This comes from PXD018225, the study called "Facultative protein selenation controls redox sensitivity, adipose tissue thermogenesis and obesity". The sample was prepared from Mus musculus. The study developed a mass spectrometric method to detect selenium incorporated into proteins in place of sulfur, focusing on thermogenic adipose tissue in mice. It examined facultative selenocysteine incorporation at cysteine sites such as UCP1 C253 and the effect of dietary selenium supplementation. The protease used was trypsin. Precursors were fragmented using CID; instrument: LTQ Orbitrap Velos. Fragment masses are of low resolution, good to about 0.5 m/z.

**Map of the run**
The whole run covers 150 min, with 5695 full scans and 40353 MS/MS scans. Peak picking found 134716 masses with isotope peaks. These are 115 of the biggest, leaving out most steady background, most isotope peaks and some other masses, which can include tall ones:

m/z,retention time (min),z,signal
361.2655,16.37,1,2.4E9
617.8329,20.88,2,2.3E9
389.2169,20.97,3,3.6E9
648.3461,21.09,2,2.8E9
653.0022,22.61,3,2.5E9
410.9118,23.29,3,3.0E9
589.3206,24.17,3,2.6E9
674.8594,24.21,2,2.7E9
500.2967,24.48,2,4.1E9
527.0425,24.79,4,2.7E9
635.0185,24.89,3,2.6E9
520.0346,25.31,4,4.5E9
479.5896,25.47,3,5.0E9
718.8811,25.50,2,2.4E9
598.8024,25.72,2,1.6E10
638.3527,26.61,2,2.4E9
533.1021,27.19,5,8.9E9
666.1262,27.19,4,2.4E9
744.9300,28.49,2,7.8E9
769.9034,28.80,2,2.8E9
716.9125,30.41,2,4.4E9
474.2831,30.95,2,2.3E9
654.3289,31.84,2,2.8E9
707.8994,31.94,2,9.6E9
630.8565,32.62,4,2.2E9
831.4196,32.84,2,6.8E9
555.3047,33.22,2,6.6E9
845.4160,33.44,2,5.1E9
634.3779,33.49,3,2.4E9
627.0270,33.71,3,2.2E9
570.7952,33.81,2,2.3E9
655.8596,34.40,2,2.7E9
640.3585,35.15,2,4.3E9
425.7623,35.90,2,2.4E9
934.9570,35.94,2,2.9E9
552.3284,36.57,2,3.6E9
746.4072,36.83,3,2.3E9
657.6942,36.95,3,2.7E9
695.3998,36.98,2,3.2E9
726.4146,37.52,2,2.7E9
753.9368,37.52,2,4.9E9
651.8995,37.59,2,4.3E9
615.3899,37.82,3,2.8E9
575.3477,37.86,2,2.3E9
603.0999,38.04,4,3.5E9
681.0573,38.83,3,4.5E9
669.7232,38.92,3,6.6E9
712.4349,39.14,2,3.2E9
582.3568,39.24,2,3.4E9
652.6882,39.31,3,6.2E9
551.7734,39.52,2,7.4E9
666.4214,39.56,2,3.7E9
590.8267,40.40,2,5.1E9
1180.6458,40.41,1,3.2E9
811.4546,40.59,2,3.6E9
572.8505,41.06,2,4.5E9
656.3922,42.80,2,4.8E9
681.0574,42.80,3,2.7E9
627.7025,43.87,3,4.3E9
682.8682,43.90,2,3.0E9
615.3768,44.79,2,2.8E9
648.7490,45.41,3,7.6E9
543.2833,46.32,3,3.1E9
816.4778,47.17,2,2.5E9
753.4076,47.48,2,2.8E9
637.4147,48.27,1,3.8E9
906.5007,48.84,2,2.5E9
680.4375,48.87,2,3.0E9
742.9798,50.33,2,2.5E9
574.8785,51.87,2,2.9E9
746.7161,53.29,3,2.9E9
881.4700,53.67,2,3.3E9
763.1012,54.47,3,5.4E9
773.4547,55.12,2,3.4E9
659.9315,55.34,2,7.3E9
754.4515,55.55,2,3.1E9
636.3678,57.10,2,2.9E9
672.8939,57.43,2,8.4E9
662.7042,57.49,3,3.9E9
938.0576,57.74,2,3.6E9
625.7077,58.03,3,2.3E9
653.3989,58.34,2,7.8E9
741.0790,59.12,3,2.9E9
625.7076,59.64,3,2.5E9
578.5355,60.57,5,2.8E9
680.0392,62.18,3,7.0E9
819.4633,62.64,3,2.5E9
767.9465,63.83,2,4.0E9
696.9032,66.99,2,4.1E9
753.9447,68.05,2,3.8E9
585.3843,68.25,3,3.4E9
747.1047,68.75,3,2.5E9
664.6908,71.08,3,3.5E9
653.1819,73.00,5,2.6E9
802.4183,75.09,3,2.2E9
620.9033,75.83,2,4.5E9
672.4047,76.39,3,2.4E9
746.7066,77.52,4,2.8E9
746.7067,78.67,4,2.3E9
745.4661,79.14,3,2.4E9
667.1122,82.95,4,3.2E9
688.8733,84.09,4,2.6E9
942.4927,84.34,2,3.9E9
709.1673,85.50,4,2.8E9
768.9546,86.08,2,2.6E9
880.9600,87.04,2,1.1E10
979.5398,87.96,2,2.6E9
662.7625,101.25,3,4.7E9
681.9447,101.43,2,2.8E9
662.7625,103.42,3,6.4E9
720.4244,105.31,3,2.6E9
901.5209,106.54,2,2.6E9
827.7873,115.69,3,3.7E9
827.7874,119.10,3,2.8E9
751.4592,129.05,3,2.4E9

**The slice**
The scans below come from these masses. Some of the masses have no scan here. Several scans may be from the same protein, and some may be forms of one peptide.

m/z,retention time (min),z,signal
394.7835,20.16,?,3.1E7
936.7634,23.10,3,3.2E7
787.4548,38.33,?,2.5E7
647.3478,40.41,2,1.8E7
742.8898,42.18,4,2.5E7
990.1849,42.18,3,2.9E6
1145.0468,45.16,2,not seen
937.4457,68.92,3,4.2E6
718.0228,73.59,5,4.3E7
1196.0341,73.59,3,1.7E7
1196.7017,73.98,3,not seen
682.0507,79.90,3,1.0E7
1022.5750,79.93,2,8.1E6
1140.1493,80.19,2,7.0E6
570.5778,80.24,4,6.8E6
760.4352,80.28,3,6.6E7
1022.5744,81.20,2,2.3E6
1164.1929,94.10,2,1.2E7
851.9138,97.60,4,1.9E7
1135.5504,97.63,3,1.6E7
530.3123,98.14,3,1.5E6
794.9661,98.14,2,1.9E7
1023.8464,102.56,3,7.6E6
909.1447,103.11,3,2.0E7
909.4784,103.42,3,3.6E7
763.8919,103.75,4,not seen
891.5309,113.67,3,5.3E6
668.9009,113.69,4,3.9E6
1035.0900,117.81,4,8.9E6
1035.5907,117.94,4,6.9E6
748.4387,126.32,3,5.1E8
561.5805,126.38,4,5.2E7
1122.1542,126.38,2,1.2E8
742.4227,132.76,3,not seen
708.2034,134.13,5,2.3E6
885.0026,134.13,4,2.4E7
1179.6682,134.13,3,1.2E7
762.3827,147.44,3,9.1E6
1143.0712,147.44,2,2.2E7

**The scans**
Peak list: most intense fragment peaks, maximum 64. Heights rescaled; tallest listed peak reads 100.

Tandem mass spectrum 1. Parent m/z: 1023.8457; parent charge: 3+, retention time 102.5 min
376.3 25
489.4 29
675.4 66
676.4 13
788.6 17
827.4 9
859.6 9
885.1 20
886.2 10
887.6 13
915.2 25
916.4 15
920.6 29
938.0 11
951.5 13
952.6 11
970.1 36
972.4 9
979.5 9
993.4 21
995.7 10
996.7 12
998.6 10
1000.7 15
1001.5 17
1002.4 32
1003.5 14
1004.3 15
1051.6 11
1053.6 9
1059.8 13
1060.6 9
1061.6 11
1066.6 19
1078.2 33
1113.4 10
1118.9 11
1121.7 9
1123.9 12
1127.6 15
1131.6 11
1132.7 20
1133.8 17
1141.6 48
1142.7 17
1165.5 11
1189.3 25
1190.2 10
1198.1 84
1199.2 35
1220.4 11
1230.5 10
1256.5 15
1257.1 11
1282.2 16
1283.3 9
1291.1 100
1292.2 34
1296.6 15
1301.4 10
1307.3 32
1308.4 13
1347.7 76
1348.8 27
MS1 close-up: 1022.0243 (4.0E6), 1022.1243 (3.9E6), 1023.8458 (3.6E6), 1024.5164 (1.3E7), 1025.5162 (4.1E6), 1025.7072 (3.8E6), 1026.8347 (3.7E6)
Peak assignments: y1+ (376.3), y2+ (489.4), y3+ (675.4), y3+ 13C (676.4), y4+ (788.6), y10++ (885.1), b13++ (887.6), y11++ (920.6), b14++ (938.0), y5+ (951.5), y12++ (970.1), b8+ or b15++ (1002.4), y6+ (1066.6), y14++ (1078.2), b17-H2O++ (1132.7), b17++ (1141.6), b18++ (1198.1), b10+ (1230.5), y17++ (1257.1), b19-H2O++ (1282.2), b19++ (1291.1), y8+ (1296.6), y18++ (1307.3), b20++ (1347.7)
Potential peptides:
* C(+125.05)DITDNQSEVADK(+229.16)TEDYLWLK(+229.16) | 99%

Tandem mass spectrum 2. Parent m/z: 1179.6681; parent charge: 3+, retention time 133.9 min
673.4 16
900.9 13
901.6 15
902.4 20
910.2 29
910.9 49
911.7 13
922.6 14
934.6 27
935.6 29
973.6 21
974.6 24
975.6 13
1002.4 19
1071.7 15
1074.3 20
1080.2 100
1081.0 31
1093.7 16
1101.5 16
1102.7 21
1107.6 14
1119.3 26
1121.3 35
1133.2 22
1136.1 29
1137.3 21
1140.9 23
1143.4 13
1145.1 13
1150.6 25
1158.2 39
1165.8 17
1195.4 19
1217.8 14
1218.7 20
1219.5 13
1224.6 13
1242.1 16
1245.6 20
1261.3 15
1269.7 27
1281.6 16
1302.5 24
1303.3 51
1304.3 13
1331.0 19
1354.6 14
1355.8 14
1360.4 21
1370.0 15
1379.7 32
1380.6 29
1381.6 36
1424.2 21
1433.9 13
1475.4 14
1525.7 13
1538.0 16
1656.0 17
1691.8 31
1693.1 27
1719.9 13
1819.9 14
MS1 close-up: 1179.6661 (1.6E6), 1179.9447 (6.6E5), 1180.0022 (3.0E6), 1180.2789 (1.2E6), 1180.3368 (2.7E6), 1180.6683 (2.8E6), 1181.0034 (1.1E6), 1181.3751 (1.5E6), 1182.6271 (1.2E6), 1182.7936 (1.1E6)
Peak assignments: b7+ (901.6), y12++ (910.2), y6+ (934.6), y13++ or a8+ (974.6), b8+ (1002.4), y8+ (1150.6), y17++ (1217.8), b20++ (1302.5), y20++ (1354.6), b11+ (1379.7), b11+ 13C (1380.6)
Potential peptides:
* (+229.16)-LESLSAATTFEPLEPVK(+229.16)DTDIQGFLK(+229.16) | 90%

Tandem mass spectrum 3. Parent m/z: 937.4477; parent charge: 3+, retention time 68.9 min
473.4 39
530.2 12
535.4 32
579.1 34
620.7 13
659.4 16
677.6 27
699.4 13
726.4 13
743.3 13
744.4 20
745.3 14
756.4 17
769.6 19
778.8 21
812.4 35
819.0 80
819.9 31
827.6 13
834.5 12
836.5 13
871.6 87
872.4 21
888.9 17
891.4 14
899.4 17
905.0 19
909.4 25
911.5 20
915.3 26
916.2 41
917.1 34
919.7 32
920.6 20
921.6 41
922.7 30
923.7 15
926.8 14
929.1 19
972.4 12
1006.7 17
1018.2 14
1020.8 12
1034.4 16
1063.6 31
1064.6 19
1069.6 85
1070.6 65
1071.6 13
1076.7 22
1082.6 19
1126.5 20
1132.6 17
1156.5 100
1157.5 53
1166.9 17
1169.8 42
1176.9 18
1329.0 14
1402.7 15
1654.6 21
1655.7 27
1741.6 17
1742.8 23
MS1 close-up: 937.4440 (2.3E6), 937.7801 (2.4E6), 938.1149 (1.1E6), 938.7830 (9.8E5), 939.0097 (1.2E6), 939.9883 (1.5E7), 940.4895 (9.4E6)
Peak assignments: y2+ (473.4), y7++ (535.4), b3+ or y8++ (579.1), b11++ (677.6), y5+ (744.4), b13-H2O++ (769.6), b13++ (778.8), b14-H2O++ (819.0), b15++ (871.6), b16++ (919.7), y6+ (972.4), b17++ (1034.4), y7+ (1069.6), y7+ 13C (1070.6), b18++ or b8+ (1082.6), y8+ (1156.5), y8+ 13C (1157.5), b20++ (1169.8), b14+ (1654.6), b14+ 13C (1655.7), b15+ (1741.6)
Potential peptides:
* (+229.16)-FSDEGDSDSALDSVSPC(+125.05)PSSPK(+229.16) | 90%

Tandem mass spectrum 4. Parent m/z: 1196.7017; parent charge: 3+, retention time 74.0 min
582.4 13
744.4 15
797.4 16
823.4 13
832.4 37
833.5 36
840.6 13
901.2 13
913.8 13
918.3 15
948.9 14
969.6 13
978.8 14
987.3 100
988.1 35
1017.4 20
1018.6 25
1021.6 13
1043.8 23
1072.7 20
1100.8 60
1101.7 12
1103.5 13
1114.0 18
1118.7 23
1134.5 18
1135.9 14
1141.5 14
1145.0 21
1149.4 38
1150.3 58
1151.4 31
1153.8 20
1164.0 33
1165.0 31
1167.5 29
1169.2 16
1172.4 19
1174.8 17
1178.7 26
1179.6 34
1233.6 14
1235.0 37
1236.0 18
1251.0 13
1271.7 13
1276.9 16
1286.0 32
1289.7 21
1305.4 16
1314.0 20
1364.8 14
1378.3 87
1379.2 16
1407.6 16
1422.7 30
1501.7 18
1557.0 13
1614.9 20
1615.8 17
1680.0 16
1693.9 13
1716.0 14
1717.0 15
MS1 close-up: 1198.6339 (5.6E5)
Peak assignments: b5+ (744.4), y5+ (832.4), y20+++ (948.9), b12-H2O++ (978.8), y21+++ or b12++ (987.3), y7+ (1017.4), b14++ (1100.8), y8+ (1118.7), b15++ (1150.3), y18++ (1179.6), b17++ or y19-H2O++ (1235.0), y10-NH3+ (1271.7), b18-H2O++ (1276.9), b18++ (1286.0), b19-H2O++ (1305.4), b20++ (1378.3), y20++ (1422.7), b23++ (1557.0)
Potential peptides:
* (+229.16)-TANLDK(+229.16)EVN(+0.98)K(+229.16)GDILVVATGQPEMVK(+229.16) isolated at M+1 | 45%
* (+229.16)-TANLDK(+229.16)EVNK(+229.16)GDILVVATGQPEMVK(+229.16) isolated at M+2 | 20%
* (+229.16)-TANLDK(+229.16)EVNK(+229.16)GDILVVATGQ(+0.98)PEMVK(+229.16) isolated at M+1 | 10%
* (+229.16)-TAN(+0.98)LDK(+229.16)EVNK(+229.16)GDILVVATGQPEMVK(+229.16) isolated at M+1 | 10%
A deamidated peptide is hard to tell from a heavier isotope of the unmodified one.

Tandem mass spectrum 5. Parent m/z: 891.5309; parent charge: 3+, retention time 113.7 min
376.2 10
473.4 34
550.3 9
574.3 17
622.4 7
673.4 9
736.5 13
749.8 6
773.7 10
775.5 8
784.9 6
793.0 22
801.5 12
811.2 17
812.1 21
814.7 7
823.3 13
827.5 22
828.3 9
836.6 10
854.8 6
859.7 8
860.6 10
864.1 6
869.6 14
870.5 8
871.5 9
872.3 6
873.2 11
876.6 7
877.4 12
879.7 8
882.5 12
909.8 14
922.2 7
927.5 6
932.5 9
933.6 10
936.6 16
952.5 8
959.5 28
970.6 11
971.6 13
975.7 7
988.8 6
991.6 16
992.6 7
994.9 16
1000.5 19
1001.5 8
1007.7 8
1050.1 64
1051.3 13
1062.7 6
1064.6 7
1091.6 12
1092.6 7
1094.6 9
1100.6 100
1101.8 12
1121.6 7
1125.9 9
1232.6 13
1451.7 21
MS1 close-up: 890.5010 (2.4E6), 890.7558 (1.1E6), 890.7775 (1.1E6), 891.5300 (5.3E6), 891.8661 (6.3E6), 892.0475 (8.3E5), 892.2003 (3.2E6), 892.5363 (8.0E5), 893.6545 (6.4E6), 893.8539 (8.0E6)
Peak assignments: y1+ (376.2), y2+ (473.4), y3+ (574.3), b7++ (622.4), y4+ (673.4), b9++ (736.5), b10++ (793.0), y5+ (801.5), b11-H2O++ (827.5), b11++ (836.6), y6-NH3+ (871.5), y6-NH3+ 13C (872.3), b13-H2O++ (927.5), b13++ (936.6), b14-H2O++ (991.6), b14++ (1000.5), b15++ (1050.1), b16-H2O++ (1091.6), b16++ (1100.6)
Potential peptides:
* (+229.16)-AK(+229.16)N(+0.98)EILDEVISLSQVTPK(+229.16) | 90%

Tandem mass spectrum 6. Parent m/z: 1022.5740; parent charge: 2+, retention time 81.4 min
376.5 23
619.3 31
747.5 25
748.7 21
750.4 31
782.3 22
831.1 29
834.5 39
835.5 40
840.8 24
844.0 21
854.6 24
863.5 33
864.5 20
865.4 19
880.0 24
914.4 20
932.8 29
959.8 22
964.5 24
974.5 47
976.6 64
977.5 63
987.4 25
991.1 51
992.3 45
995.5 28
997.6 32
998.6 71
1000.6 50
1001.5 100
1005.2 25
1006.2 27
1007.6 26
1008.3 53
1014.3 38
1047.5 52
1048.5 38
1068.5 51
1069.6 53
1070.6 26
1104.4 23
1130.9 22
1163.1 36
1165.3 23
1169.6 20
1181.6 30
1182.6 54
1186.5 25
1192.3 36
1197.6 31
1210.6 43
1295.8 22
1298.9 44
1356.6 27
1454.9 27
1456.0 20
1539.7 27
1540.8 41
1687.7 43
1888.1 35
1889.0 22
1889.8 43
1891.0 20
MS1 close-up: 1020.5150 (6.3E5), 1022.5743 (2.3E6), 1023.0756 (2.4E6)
Peak assignments: y1+ (376.5), b4+ (619.3), y5+ (747.5), b5+ (750.4), y6+ (834.5), y14++ (844.0), b6+ (863.5), b6+ 13C (864.5), b7+ (976.6), y7+ (997.6), b8+ (1047.5), b8+ 13C (1048.5), y8+ (1068.5), y9+ (1181.6), b9+ (1210.6), y13+ (1539.7)
Potential peptides:
* (+229.16)-QFGGMLLAYSGVQSK(+229.16) | 99%

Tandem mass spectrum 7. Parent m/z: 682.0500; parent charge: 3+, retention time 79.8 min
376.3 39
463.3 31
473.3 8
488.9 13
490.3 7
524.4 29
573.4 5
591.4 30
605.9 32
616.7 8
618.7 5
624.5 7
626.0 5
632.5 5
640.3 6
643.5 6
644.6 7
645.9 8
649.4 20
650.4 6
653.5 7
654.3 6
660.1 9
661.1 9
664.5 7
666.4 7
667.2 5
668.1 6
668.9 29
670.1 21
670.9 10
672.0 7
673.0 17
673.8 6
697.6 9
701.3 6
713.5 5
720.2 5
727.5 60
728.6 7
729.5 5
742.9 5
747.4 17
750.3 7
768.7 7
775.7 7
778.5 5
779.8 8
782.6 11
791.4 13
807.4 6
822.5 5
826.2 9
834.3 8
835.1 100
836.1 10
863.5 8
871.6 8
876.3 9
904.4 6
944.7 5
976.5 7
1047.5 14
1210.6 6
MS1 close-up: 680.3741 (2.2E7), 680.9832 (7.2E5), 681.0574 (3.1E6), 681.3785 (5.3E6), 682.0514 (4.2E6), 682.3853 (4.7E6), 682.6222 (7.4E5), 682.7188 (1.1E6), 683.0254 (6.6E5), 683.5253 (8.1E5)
The same neutral mass as scan 6, at another charge, but 2 min earlier. The peaks in common include that scan's b6+, b7+, b8+, b9+, y1+ and y5+.
Peak assignments: y1+ (376.3), y2+ (463.3), b7++ (488.9), b8++ (524.4), y3-H2O+ (573.4), b9++ (605.9), b10++ (649.4), b11-H2O++ (668.9), y11++ (713.5), b12++ (727.5), y5+ (747.4), b13-H2O++ (782.6), b13++ (791.4), b14-H2O++ (826.2), b14++ (835.1), b6+ (863.5), b7+ (976.5), b8+ (1047.5), b9+ (1210.6)
Potential peptides:
* (+229.16)-QFGGMLLAYSGVQSK(+229.16) | 99%

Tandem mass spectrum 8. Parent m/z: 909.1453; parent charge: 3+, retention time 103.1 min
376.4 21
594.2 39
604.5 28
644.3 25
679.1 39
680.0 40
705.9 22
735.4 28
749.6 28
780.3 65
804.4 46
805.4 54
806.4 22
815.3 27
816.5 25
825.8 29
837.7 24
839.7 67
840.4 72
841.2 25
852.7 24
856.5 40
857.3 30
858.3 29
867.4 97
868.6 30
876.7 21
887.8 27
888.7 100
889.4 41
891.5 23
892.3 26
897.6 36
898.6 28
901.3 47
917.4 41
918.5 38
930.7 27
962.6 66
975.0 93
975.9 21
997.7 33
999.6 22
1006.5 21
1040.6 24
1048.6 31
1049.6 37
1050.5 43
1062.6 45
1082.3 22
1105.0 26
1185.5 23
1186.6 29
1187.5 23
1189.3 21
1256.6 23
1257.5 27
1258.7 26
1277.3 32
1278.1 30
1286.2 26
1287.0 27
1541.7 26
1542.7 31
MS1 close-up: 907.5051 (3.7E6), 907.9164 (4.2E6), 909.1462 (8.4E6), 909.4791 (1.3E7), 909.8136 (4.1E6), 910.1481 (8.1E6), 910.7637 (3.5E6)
Peak assignments: y1+ (376.4), y2+ (604.5), b11++ (679.1), b12++ (735.4), y4+ (804.4), b5+ (815.3), b14++ (839.7), y5+ (917.4), b7+ (999.6), y6+ (1048.6), y7+ (1185.5), y8+ (1256.6)
Potential peptides:
* (+229.16)-DLNENLAATQGLAHMIAEC(+125.05)K(+229.16) | 90%

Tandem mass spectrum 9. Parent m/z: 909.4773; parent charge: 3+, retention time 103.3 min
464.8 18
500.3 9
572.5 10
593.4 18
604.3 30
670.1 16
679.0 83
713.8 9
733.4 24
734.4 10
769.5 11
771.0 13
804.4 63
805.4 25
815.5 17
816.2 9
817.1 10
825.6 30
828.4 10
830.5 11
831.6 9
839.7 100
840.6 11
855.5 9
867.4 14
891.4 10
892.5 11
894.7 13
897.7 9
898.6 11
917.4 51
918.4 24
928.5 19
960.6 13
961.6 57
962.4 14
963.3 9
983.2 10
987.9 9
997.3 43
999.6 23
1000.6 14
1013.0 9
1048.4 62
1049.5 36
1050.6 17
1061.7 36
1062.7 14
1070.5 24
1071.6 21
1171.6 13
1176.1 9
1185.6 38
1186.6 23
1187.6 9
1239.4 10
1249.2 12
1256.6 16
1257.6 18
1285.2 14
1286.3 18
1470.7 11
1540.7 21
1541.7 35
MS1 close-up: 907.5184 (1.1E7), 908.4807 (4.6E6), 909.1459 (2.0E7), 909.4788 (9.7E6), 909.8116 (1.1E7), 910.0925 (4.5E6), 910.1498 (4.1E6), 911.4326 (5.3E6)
Peak assignments: y7++ (593.4), y2+ (604.3), b11++ (679.0), y10++ (713.8), y3+ (733.4), y3+ 13C (734.4), b13++ (771.0), y4+ (804.4), y4+ 13C (805.4), b5+ (815.5), y12++ (828.4), b14-H2O++ (830.5), b14++ (839.7), y5+ (917.4), y5+ 13C (918.4), b6+ (928.5), b16++ (961.6), b17++ (997.3), b7+ (999.6), b7+ 13C (1000.6), y16++ (1013.0), y6+ (1048.4), y6+ 13C (1049.5), b18++ (1061.7), b8+ (1070.5), b9+ (1171.6), b19++ (1176.1), y7+ (1185.6), y7+ 13C (1186.6), y8+ (1256.6), b13+ (1540.7)
Potential peptides:
* (+229.16)-DLNENLAATQGLAHMIAEC(+125.05)K(+229.16) isolated at M+1 | 99%

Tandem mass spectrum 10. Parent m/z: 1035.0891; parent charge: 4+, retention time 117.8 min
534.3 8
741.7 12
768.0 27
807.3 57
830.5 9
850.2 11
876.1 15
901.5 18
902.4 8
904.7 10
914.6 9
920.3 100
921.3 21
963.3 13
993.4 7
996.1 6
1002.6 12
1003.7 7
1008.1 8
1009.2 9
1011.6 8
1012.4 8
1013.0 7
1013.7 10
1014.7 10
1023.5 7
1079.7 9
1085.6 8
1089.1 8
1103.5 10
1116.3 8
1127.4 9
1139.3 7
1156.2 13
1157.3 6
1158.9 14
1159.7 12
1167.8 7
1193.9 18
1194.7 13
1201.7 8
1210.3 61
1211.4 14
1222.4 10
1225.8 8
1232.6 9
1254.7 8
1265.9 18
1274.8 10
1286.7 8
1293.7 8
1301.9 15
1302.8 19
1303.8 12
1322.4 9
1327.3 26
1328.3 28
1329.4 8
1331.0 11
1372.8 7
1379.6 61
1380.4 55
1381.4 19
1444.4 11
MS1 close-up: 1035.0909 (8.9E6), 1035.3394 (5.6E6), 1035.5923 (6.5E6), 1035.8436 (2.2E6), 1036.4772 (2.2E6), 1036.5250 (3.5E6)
Against scan 2, the neutral mass is about 600.34 Da heavier. The peaks in common include scan 2's b7+ and b8+. Moved by the same mass, divided by the ion's charge: that scan's y12++ to 1210.3 (y15++ here).
Peak assignments: y9++ (768.0), y15+++ (807.3), b6+ (830.5), y11++ (876.1), b7+ (901.5), b7+ 13C (902.4), y18+++ (920.3), b8+ (1002.6), b8+ 13C (1003.7), y20+++ (1012.4), b9-H2O+ (1085.6), b9+ or y23+++ (1103.5), y25+++ (1156.2), b18++ (1194.7), y15++ (1210.3), y28+++ or y16-H2O++ (1265.9), y16++ (1274.8), b11+ or y18++ (1379.6), y19++ (1444.4)
Potential peptides:
* (+229.16)-LESLSAATTFEPLEPVK(+229.16)DTDIQGFLK(+229.16)NEK(+229.16) | 99%

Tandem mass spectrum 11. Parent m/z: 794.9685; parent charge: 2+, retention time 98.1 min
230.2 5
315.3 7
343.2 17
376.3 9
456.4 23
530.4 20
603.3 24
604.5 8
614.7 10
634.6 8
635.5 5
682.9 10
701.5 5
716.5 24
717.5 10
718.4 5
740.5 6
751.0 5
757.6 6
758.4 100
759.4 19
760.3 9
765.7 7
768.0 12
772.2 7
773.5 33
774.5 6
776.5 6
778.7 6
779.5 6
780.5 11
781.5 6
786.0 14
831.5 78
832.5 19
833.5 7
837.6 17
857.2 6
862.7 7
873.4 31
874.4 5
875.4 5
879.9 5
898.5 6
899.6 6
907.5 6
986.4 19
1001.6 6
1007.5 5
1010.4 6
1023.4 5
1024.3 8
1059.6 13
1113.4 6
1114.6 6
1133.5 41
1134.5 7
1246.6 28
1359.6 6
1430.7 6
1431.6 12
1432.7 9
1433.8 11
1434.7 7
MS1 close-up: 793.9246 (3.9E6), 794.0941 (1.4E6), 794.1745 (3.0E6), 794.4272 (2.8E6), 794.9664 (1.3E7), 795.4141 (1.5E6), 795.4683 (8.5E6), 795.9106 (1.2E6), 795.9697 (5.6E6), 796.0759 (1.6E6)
Peak assignments: a1+ (315.3), b1+ (343.2), y1+ (376.3), b2+ (456.4), y3+ (530.4), b3+ (603.3), b3+ 13C (604.5), b4+ (716.5), b4+ 13C (717.5), y4-H2O+ (740.5), y4+ (758.4), y4+ 13C (759.4), precursor-H2O++ (786.0), b5+ (831.5), b5+ 13C (832.5), y5+ (873.4), y5+ 13C (874.4), y6+ (986.4), b6+ (1059.6), y7+ (1133.5), y7+ 13C (1134.5), y8+ (1246.6)
Potential peptides:
* (+229.16)-LIFIDC(+125.05)PGK(+229.16) | 99%

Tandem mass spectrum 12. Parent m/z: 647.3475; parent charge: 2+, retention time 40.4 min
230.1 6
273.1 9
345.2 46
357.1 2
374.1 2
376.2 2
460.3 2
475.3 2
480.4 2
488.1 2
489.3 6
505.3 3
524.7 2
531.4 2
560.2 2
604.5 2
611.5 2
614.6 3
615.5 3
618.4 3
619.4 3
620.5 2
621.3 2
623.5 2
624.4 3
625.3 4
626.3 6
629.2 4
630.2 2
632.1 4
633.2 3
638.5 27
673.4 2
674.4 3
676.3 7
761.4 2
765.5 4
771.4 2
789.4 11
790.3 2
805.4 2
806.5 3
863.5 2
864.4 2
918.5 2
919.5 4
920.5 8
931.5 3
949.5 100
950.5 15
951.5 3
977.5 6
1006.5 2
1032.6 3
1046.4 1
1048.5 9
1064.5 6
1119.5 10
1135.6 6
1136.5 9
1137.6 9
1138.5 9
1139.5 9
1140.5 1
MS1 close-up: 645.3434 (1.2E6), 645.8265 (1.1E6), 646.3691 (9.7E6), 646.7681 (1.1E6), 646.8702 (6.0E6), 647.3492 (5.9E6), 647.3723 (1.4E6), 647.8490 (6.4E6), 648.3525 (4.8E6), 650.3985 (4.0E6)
Peak assignments: b1+ (345.2), y4+ (374.1), y9++ (475.3), y5+ (505.3), y6+ (618.4), precursor-H2O++ (638.5), b4+ (676.3), b5-H2O+ (771.4), b5+ (789.4), b5+ 13C (790.3), b6+ (920.5), y9-H2O+ (931.5), y9+ (949.5), y9+ 13C (950.5), b7+ (977.5), b8+ (1048.5), b9+ (1119.5)
Potential peptides:
* (+229.16)-DPSFLMGAAR | 99%

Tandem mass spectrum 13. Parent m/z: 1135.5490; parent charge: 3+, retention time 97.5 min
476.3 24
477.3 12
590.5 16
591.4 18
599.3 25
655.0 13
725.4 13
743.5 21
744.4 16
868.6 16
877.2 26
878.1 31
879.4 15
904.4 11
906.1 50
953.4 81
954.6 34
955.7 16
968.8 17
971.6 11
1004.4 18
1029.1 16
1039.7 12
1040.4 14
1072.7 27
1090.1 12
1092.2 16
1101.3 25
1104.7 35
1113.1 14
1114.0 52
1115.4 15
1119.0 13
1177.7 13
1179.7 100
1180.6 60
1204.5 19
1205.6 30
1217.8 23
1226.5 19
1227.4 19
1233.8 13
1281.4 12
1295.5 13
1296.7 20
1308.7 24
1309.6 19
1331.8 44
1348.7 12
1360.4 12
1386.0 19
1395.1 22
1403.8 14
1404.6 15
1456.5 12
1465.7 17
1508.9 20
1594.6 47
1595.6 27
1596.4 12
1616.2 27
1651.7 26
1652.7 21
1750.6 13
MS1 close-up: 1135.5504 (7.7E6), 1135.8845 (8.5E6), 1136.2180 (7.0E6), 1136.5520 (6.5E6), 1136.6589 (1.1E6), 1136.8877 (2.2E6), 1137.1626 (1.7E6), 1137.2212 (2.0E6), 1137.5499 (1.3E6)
Peak assignments: b2+ (476.3), y11++ (590.5), y5+ (599.3), y12++ (655.0), y7-H2O+ (725.4), y7+ (743.5), y17-H2O++ (868.6), y18++ (906.1), y9+ (953.4), y9+ 13C (954.6), y19++ (971.6), b7+ (1004.4), y20++ (1029.1), y21++ (1072.7), y22-H2O++ (1092.2), y22++ (1101.3), b20-H2O++ (1104.7), y11+ (1179.7), y11+ 13C (1180.6), b9+ (1204.5), b22-H2O++ (1217.8), b22++ (1226.5), y12+ (1308.7), y12+ 13C (1309.6), b24++ (1331.8), b11+ (1348.7), b25++ (1360.4), b26++ (1403.8), b28++ (1508.9), b13+ (1594.6), b13+ 13C (1595.6), b30++ (1616.2), b14+ (1651.7), b14+ 13C (1652.7)
Potential peptides:
* (+229.16)-FVPSQDTEAGSDMGPGGSFEPEPLGSPLDVR | 90%

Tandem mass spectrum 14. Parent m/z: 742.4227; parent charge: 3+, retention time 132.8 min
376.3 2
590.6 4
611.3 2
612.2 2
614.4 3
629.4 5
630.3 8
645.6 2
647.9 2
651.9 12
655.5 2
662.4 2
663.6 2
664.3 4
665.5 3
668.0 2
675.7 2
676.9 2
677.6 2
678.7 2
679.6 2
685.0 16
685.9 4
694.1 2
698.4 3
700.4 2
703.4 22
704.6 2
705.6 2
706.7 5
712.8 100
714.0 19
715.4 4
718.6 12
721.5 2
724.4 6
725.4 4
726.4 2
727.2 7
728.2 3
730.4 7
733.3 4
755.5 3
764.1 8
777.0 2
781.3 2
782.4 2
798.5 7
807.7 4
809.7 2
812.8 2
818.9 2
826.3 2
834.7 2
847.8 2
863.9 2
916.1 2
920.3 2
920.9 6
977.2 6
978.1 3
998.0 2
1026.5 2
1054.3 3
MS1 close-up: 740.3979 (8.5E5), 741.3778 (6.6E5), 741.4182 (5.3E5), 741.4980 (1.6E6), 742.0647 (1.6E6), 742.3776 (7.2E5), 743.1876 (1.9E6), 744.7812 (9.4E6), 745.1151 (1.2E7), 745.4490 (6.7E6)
Peak assignments: -
Potential peptides: unidentified

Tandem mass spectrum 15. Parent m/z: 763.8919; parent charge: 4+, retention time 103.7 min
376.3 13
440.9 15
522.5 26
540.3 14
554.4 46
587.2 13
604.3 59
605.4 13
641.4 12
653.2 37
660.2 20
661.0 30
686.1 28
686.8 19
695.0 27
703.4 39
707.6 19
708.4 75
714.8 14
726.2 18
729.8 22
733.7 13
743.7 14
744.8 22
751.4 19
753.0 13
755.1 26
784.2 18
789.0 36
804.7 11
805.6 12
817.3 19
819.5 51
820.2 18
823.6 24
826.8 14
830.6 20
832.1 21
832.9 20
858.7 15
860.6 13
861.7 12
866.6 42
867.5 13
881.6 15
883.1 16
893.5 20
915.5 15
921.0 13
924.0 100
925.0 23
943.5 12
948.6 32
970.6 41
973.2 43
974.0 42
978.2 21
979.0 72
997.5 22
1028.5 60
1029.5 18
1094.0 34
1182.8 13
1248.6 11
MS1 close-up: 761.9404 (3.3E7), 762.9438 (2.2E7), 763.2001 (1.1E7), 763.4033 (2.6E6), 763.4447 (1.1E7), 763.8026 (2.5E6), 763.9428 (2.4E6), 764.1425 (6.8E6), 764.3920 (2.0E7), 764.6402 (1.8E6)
Peak assignments: y1+ (376.3), b8++ (554.4), y2+ (604.3), y2+ 13C (605.4), b10++ (661.0), y3+ (703.4), y9++ (708.4), b12-H2O++ (753.0), b13++ (819.5), b6+ or y11++ (823.6), y4+ (866.6), y4+ 13C (867.5), y13++ (924.0), b15++ (943.5), b7+ (970.6), y14++ (973.2), b16++ (979.0), y5+ (997.5), b17++ (1028.5), b18++ (1094.0)
Potential peptides:
* (+229.16)-VVNAPIFHVNSDDPEAVMYVC(+125.05)K(+229.16), carrying a sodium ion in place of a proton (+21.982 Da) at an undetermined site | 90%

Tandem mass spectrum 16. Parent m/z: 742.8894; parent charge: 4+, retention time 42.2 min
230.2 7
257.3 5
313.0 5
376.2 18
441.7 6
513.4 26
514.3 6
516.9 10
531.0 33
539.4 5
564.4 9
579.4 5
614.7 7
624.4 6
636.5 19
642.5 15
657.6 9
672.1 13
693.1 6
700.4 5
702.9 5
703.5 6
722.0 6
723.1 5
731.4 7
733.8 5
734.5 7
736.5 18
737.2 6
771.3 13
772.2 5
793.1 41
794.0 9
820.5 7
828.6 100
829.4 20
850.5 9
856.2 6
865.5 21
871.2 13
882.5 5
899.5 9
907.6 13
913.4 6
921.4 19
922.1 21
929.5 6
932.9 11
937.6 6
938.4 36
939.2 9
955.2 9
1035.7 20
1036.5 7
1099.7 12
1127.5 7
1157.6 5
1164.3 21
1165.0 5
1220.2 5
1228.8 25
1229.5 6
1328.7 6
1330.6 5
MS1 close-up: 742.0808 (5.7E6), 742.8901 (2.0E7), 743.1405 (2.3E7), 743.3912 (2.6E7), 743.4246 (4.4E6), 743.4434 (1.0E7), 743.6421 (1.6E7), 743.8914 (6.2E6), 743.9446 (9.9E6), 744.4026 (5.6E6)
Peak assignments: y2++ (257.3), y1+ (376.2), y2+ (513.4), y2+ 13C (514.3), b5++ (531.0), y6++ (564.4), b6++ (579.4), y3-H2O+ (624.4), b7++ (636.5), y3+ (642.5), y7++ (657.6), b8++ (672.1), y8++ (693.1), b9++ (736.5), y4+ (771.3), y4+ 13C (772.2), b10++ (793.1), b11++ (828.6), b17+++ (865.5), y5-NH3+ (882.5), y5+ (899.5), b12++ (921.4), y13++ (955.2), b13++ (1035.7), b14++ (1099.7), y6+ (1127.5), b6+ (1157.6), b15++ (1164.3), b16++ (1228.8)
Potential peptides:
* (+229.16)-E(-18.01)AQK(+229.16)YPNAELAWC(+125.05)QEEHK(+229.16) | 85%

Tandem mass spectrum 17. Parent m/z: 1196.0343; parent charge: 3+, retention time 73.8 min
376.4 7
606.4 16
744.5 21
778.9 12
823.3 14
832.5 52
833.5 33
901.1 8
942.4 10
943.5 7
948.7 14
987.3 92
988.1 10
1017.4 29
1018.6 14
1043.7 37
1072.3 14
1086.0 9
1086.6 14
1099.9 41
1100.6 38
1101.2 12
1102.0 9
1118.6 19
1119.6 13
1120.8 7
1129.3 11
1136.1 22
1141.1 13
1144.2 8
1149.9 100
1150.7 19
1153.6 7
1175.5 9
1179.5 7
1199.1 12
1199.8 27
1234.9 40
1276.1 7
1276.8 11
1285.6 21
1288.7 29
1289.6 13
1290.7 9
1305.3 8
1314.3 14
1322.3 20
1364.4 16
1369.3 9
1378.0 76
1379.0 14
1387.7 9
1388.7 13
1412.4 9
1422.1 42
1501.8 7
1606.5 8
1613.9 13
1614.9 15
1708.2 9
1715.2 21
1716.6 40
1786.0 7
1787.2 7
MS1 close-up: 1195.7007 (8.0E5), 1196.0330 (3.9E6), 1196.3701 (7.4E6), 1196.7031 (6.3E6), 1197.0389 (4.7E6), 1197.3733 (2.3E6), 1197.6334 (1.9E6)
Peak assignments: y1+ (376.4), y3+ (606.4), b5+ (744.5), y5+ (832.5), y5+ 13C (833.5), b10++ (901.1), b12++ (987.3), y7+ (1017.4), y7+ 13C (1018.6), b13++ (1043.7), y16++ (1072.3), y24+++ (1086.0), b14++ (1099.9), y8+ (1118.6), y8+ 13C (1119.6), y17++ (1129.3), b15++ (1149.9), b16++ (1199.1), b17++ (1234.9), b18++ (1285.6), y10+ (1288.7), y10+ 13C (1289.6), b20++ (1378.0), y11+ (1387.7), y20++ (1422.1), y13+ (1613.9), y13+ 13C (1614.9), y15+ (1786.0), y15+ 13C (1787.2)
Potential peptides:
* (+229.16)-TANLDK(+229.16)EVNK(+229.16)GDILVVATGQPEMVK(+229.16) | 99%

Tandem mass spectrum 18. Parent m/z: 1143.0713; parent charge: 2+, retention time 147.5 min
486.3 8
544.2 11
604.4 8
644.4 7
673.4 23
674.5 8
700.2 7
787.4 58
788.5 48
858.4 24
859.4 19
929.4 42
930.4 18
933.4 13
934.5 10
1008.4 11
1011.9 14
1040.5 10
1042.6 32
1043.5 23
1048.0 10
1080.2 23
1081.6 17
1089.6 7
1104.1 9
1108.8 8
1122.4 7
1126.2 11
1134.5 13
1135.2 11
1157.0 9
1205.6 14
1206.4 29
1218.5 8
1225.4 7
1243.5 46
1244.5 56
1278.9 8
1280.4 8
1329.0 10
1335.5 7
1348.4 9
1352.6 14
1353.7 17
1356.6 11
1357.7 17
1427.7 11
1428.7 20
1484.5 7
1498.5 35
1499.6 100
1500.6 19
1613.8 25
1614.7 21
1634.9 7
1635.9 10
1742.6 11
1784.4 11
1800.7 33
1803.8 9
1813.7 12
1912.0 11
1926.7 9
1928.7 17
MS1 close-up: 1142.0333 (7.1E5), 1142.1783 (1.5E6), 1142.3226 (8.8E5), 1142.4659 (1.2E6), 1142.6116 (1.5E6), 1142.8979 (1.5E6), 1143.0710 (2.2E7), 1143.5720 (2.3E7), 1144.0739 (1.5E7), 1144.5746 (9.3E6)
Peak assignments: b2+ (486.3), y5+ (544.2), a3+ (644.4), y6+ (673.4), y6+ 13C (674.5), b4+ (787.4), b5+ (858.4), b6+ (929.4), b6+ 13C (930.4), y8+ (933.4), y8+ 13C (934.5), b7+ (1042.6), b7+ 13C (1043.5), b8+ (1205.6), y10+ (1243.5), b9-NH3+ (1335.5), b9+ (1352.6), y11+ (1356.6), y12+ (1427.7), y13+ (1498.5), y14+ (1613.8), y14+ 13C (1614.7)
Potential peptides:
* (+229.16)-QQWDAAIYFMEEALQGR | 99%

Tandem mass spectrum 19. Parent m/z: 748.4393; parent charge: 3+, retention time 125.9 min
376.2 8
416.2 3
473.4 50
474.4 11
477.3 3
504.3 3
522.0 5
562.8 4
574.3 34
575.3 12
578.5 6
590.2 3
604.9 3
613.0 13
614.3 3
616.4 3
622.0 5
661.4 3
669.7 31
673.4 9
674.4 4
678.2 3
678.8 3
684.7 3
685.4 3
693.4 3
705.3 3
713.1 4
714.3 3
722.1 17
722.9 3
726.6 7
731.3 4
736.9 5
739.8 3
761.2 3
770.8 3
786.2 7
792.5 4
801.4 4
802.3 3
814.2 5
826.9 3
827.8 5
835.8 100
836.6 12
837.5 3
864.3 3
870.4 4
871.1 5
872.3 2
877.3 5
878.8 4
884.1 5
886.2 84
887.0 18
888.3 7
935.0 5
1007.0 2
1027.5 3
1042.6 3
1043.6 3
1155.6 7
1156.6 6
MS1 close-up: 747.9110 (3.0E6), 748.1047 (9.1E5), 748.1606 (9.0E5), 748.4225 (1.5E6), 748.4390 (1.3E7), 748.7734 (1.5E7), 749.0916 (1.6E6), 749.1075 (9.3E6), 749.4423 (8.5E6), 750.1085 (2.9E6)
Compared with scan 5, this peptide measures about 429.27 Da lighter. The peaks in common include that scan's y1+, y2+, y3+, y4+ and y5+. Shifted by that mass, divided by the ion's charge: scan 5's b13++ to 722.1 (b11++ here), b15++ to 835.8 (b13++ here).
Peak assignments: y1+ (376.2), y2+ (473.4), y2+ 13C (474.4), y3+ (574.3), y3+ 13C (575.3), b9-H2O++ (613.0), b10-H2O++ (669.7), y4+ (673.4), y4+ 13C (674.4), b11++ (722.1), y5+ (801.4), b13++ (835.8), y14++ or b14++ (886.2), b7+ (1042.6), b8+ (1155.6), b8+ 13C (1156.6)
Potential peptides:
* (+229.16)-NEILDEVISLSQVTPK(+229.16) | 99%

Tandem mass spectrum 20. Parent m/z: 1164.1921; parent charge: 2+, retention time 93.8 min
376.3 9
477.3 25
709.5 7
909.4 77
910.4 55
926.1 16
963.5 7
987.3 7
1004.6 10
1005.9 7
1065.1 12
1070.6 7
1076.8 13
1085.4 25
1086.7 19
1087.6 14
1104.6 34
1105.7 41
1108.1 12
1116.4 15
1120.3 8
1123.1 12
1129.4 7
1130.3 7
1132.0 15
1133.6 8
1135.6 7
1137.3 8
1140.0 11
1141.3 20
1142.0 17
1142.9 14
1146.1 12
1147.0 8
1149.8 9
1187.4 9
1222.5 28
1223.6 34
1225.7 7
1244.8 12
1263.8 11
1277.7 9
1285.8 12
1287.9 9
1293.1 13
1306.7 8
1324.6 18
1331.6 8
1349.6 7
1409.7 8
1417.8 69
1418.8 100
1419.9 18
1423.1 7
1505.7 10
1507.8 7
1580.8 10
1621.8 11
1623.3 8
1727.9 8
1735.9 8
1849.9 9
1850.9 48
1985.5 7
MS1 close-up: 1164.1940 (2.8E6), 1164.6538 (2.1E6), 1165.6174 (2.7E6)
Peak assignments: y1+ (376.3), y2+ (477.3), b9++ (709.5), y6+ (909.4), y6+ 13C (910.4), a6+ (1076.8), b6-H2O+ (1086.7), b6+ (1104.6), y9+ (1222.5), b8-NH3+ (1285.8), b9+ (1417.8), b11+ (1621.8), b13+ (1849.9)
Potential peptides:
* (+229.16)-LGSLFK(+229.16)PTDGFLDTK(+229.16) isolated at M+1 | 70%

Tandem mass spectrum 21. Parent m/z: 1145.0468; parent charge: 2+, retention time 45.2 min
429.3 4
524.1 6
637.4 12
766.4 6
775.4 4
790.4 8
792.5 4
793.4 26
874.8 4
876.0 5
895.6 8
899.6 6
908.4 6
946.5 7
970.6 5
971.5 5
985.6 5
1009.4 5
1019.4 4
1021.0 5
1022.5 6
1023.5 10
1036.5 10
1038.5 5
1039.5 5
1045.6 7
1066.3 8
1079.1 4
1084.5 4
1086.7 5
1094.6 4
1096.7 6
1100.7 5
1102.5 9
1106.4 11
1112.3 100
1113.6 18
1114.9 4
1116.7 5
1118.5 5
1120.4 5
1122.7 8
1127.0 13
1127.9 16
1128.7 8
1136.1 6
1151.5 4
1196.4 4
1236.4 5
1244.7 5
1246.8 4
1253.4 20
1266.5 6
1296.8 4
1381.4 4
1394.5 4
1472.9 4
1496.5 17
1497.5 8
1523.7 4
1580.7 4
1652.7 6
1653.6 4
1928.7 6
Peak assignments: b2+ (524.1), b3+ (637.4), b4+ (766.4), y5-H2O+ (775.4), y5+ (793.4), b5+ (895.6), y6+ (908.4), y7-NH3+ (1019.4), b6+ (1023.5), y7+ (1036.5), b7-H2O+ (1120.4), precursor-H2O++ (1136.1), y8+ (1151.5), b8-NH3+ (1236.4), b8+ (1253.4), y9+ (1266.5), b9+ (1381.4), b10+ (1496.5), b10+ 13C (1497.5), y11+ (1523.7), y12+ (1652.7), y12+ 13C (1653.6), y14+ (1928.7)
Potential peptides:
* (+229.16)-MYIEEQDDQDGSSWK(+229.16) | 99%

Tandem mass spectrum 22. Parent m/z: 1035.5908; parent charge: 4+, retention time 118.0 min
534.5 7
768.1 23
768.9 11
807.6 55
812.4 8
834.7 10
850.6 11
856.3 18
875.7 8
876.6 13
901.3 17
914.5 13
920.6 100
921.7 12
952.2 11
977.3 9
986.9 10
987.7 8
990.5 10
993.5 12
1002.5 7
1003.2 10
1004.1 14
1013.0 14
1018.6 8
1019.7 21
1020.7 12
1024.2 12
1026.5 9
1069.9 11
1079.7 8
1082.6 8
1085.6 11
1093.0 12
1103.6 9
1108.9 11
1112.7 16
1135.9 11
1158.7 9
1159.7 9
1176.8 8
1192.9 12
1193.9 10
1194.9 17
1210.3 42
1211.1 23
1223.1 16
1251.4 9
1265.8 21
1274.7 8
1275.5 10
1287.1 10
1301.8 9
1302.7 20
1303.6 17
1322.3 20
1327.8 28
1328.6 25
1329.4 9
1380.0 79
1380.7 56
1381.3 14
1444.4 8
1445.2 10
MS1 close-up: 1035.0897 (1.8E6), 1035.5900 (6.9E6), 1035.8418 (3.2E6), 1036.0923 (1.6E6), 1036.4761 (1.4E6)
Peak assignments: y9++ (768.1), y15+++ (807.6), b6-H2O+ (812.4), y18+++ (920.6), b8+ (1002.5), b9-H2O+ (1085.6), b9+ (1103.6), y15++ (1210.3), y28+++ or y16-H2O++ (1265.8), y16++ (1274.7), y18++ (1380.0), y19++ (1444.4)
Potential peptides:
* (+229.16)-LESLSAATTFEPLEPVK(+229.16)DTDIQGFLK(+229.16)NEK(+229.16) isolated at M+2 | 90%

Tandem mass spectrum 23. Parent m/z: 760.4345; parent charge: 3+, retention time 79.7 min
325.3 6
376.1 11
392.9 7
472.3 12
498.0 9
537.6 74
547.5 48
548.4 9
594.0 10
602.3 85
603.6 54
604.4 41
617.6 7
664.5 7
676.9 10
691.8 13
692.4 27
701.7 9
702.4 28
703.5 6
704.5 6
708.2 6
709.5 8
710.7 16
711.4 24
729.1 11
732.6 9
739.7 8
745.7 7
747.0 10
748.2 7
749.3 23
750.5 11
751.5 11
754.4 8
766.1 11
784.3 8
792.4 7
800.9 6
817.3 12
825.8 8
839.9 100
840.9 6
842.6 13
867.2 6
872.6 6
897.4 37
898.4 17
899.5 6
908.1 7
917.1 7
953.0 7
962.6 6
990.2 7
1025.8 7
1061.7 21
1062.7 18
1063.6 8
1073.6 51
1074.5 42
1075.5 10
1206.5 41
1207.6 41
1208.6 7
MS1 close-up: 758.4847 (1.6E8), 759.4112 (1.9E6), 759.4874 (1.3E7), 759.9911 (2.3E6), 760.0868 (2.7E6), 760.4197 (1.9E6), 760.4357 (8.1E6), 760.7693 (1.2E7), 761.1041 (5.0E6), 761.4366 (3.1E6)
Peak assignments: y1+ (376.1), b7++ (498.0), b8++ (547.5), y8++ (594.0), y3+ (602.3), y10++ (691.8), b11++ (709.5), y4+ (749.3), precursor-H2O+++ (754.4), b12++ (766.1), b5+ (784.3), b13++ (839.9), b6+ (897.4), b6+ 13C (898.4), y7+ (1073.6), y7+ 13C (1074.5), b9+ (1206.5)
Potential peptides:
* (+229.16)-SHSQDIPVIPNLFPEK(+229.16) | 99%

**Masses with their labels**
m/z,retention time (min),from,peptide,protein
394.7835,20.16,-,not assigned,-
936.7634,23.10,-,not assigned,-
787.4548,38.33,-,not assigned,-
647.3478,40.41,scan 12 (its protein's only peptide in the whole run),(+229.16)-DPSFLMGAAR,Mon1a (rests on one peptide)
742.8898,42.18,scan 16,(+229.16)-E(-18.01)AQK(+229.16)YPNAELAWC(+125.05)QEEHK(+229.16),Ogdh
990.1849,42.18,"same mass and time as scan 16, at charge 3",(+229.16)-E(-18.01)AQK(+229.16)YPNAELAWC(+125.05)QEEHK(+229.16),Ogdh
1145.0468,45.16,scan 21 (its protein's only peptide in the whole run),(+229.16)-MYIEEQDDQDGSSWK(+229.16),Rsf1 (rests on one peptide)
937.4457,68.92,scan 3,(+229.16)-FSDEGDSDSALDSVSPC(+125.05)PSSPK(+229.16),Dlc1
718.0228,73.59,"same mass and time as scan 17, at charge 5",(+229.16)-TANLDK(+229.16)EVNK(+229.16)GDILVVATGQPEMVK(+229.16),Mthfd1
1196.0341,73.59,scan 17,(+229.16)-TANLDK(+229.16)EVNK(+229.16)GDILVVATGQPEMVK(+229.16),Mthfd1
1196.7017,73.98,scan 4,(+229.16)-TANLDK(+229.16)EVN(+0.98)K(+229.16)GDILVVATGQPEMVK(+229.16) isolated at M+1 (uncertain),Mthfd1
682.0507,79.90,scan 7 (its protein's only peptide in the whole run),(+229.16)-QFGGMLLAYSGVQSK(+229.16),Micu1 (rests on one peptide)
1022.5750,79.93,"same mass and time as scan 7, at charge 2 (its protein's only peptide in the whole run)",(+229.16)-QFGGMLLAYSGVQSK(+229.16),Micu1 (rests on one peptide)
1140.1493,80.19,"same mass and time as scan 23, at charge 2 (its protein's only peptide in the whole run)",(+229.16)-SHSQDIPVIPNLFPEK(+229.16),Slc5a6 (rests on one peptide)
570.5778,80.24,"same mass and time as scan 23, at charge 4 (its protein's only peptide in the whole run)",(+229.16)-SHSQDIPVIPNLFPEK(+229.16),Slc5a6 (rests on one peptide)
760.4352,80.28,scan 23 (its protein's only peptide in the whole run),(+229.16)-SHSQDIPVIPNLFPEK(+229.16),Slc5a6 (rests on one peptide)
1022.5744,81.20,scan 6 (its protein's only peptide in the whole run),(+229.16)-QFGGMLLAYSGVQSK(+229.16),Micu1 (rests on one peptide)
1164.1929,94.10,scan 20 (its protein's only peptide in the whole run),(+229.16)-LGSLFK(+229.16)PTDGFLDTK(+229.16) isolated at M+1 (uncertain),"Pros1, if the peptide is right (rests on one peptide)"
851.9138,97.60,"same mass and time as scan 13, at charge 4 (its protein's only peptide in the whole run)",(+229.16)-FVPSQDTEAGSDMGPGGSFEPEPLGSPLDVR,Kbtbd11 (rests on one peptide)
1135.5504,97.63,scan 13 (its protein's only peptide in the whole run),(+229.16)-FVPSQDTEAGSDMGPGGSFEPEPLGSPLDVR,Kbtbd11 (rests on one peptide)
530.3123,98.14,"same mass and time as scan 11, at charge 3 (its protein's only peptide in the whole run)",(+229.16)-LIFIDC(+125.05)PGK(+229.16),Nf1 (rests on one peptide)
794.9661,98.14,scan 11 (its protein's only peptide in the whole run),(+229.16)-LIFIDC(+125.05)PGK(+229.16),Nf1 (rests on one peptide)
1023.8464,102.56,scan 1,C(+125.05)DITDNQSEVADK(+229.16)TEDYLWLK(+229.16),Nup93
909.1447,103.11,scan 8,(+229.16)-DLNENLAATQGLAHMIAEC(+125.05)K(+229.16),Dlc1
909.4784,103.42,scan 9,(+229.16)-DLNENLAATQGLAHMIAEC(+125.05)K(+229.16) isolated at M+1,Dlc1
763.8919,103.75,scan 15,"(+229.16)-VVNAPIFHVNSDDPEAVMYVC(+125.05)K(+229.16) plus a sodium ion in place of a proton (+21.982 Da), site not determined",Ogdh
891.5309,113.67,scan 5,(+229.16)-AK(+229.16)N(+0.98)EILDEVISLSQVTPK(+229.16),Opa1
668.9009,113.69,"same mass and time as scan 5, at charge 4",(+229.16)-AK(+229.16)N(+0.98)EILDEVISLSQVTPK(+229.16),Opa1
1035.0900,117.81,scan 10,(+229.16)-LESLSAATTFEPLEPVK(+229.16)DTDIQGFLK(+229.16)NEK(+229.16),Nup93
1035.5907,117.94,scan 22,(+229.16)-LESLSAATTFEPLEPVK(+229.16)DTDIQGFLK(+229.16)NEK(+229.16) isolated at M+2,Nup93
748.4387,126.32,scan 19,(+229.16)-NEILDEVISLSQVTPK(+229.16),Opa1
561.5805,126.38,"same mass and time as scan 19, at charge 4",(+229.16)-NEILDEVISLSQVTPK(+229.16),Opa1
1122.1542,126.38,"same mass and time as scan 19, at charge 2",(+229.16)-NEILDEVISLSQVTPK(+229.16),Opa1
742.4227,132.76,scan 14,not assigned,-
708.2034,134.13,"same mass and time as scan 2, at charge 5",(+229.16)-LESLSAATTFEPLEPVK(+229.16)DTDIQGFLK(+229.16),Nup93
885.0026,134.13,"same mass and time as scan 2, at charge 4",(+229.16)-LESLSAATTFEPLEPVK(+229.16)DTDIQGFLK(+229.16),Nup93
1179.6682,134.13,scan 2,(+229.16)-LESLSAATTFEPLEPVK(+229.16)DTDIQGFLK(+229.16),Nup93
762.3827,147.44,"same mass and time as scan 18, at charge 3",(+229.16)-QQWDAAIYFMEEALQGR,Opa1
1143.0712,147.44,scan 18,(+229.16)-QQWDAAIYFMEEALQGR,Opa1

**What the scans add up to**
- Scans 1, 2, 10 and 22: 3 peptides of Nuclear pore complex protein Nup93 (Nup93, Q8BJ71). These scans cover residues 78-106 and 397-417 of its 819 residues.
- Scans 3, 8 and 9: 2 peptides of Rho GTPase-activating protein 7 (Dlc1, Q9R0Z9). These scans cover residues 491-512 and 826-845 of its 1092 residues.
- Scans 5, 18 and 19: 3 peptides of Dynamin-like GTPase OPA1, mitochondrial (Opa1, P58281). These scans cover residues 597-614 and 739-755 of its 960 residues.
- Scans 15 and 16: 2 peptides of 2-oxoglutarate dehydrogenase complex component E1 (Ogdh, Q60597). These scans cover residues 467-488 and 944-961 of its 1023 residues.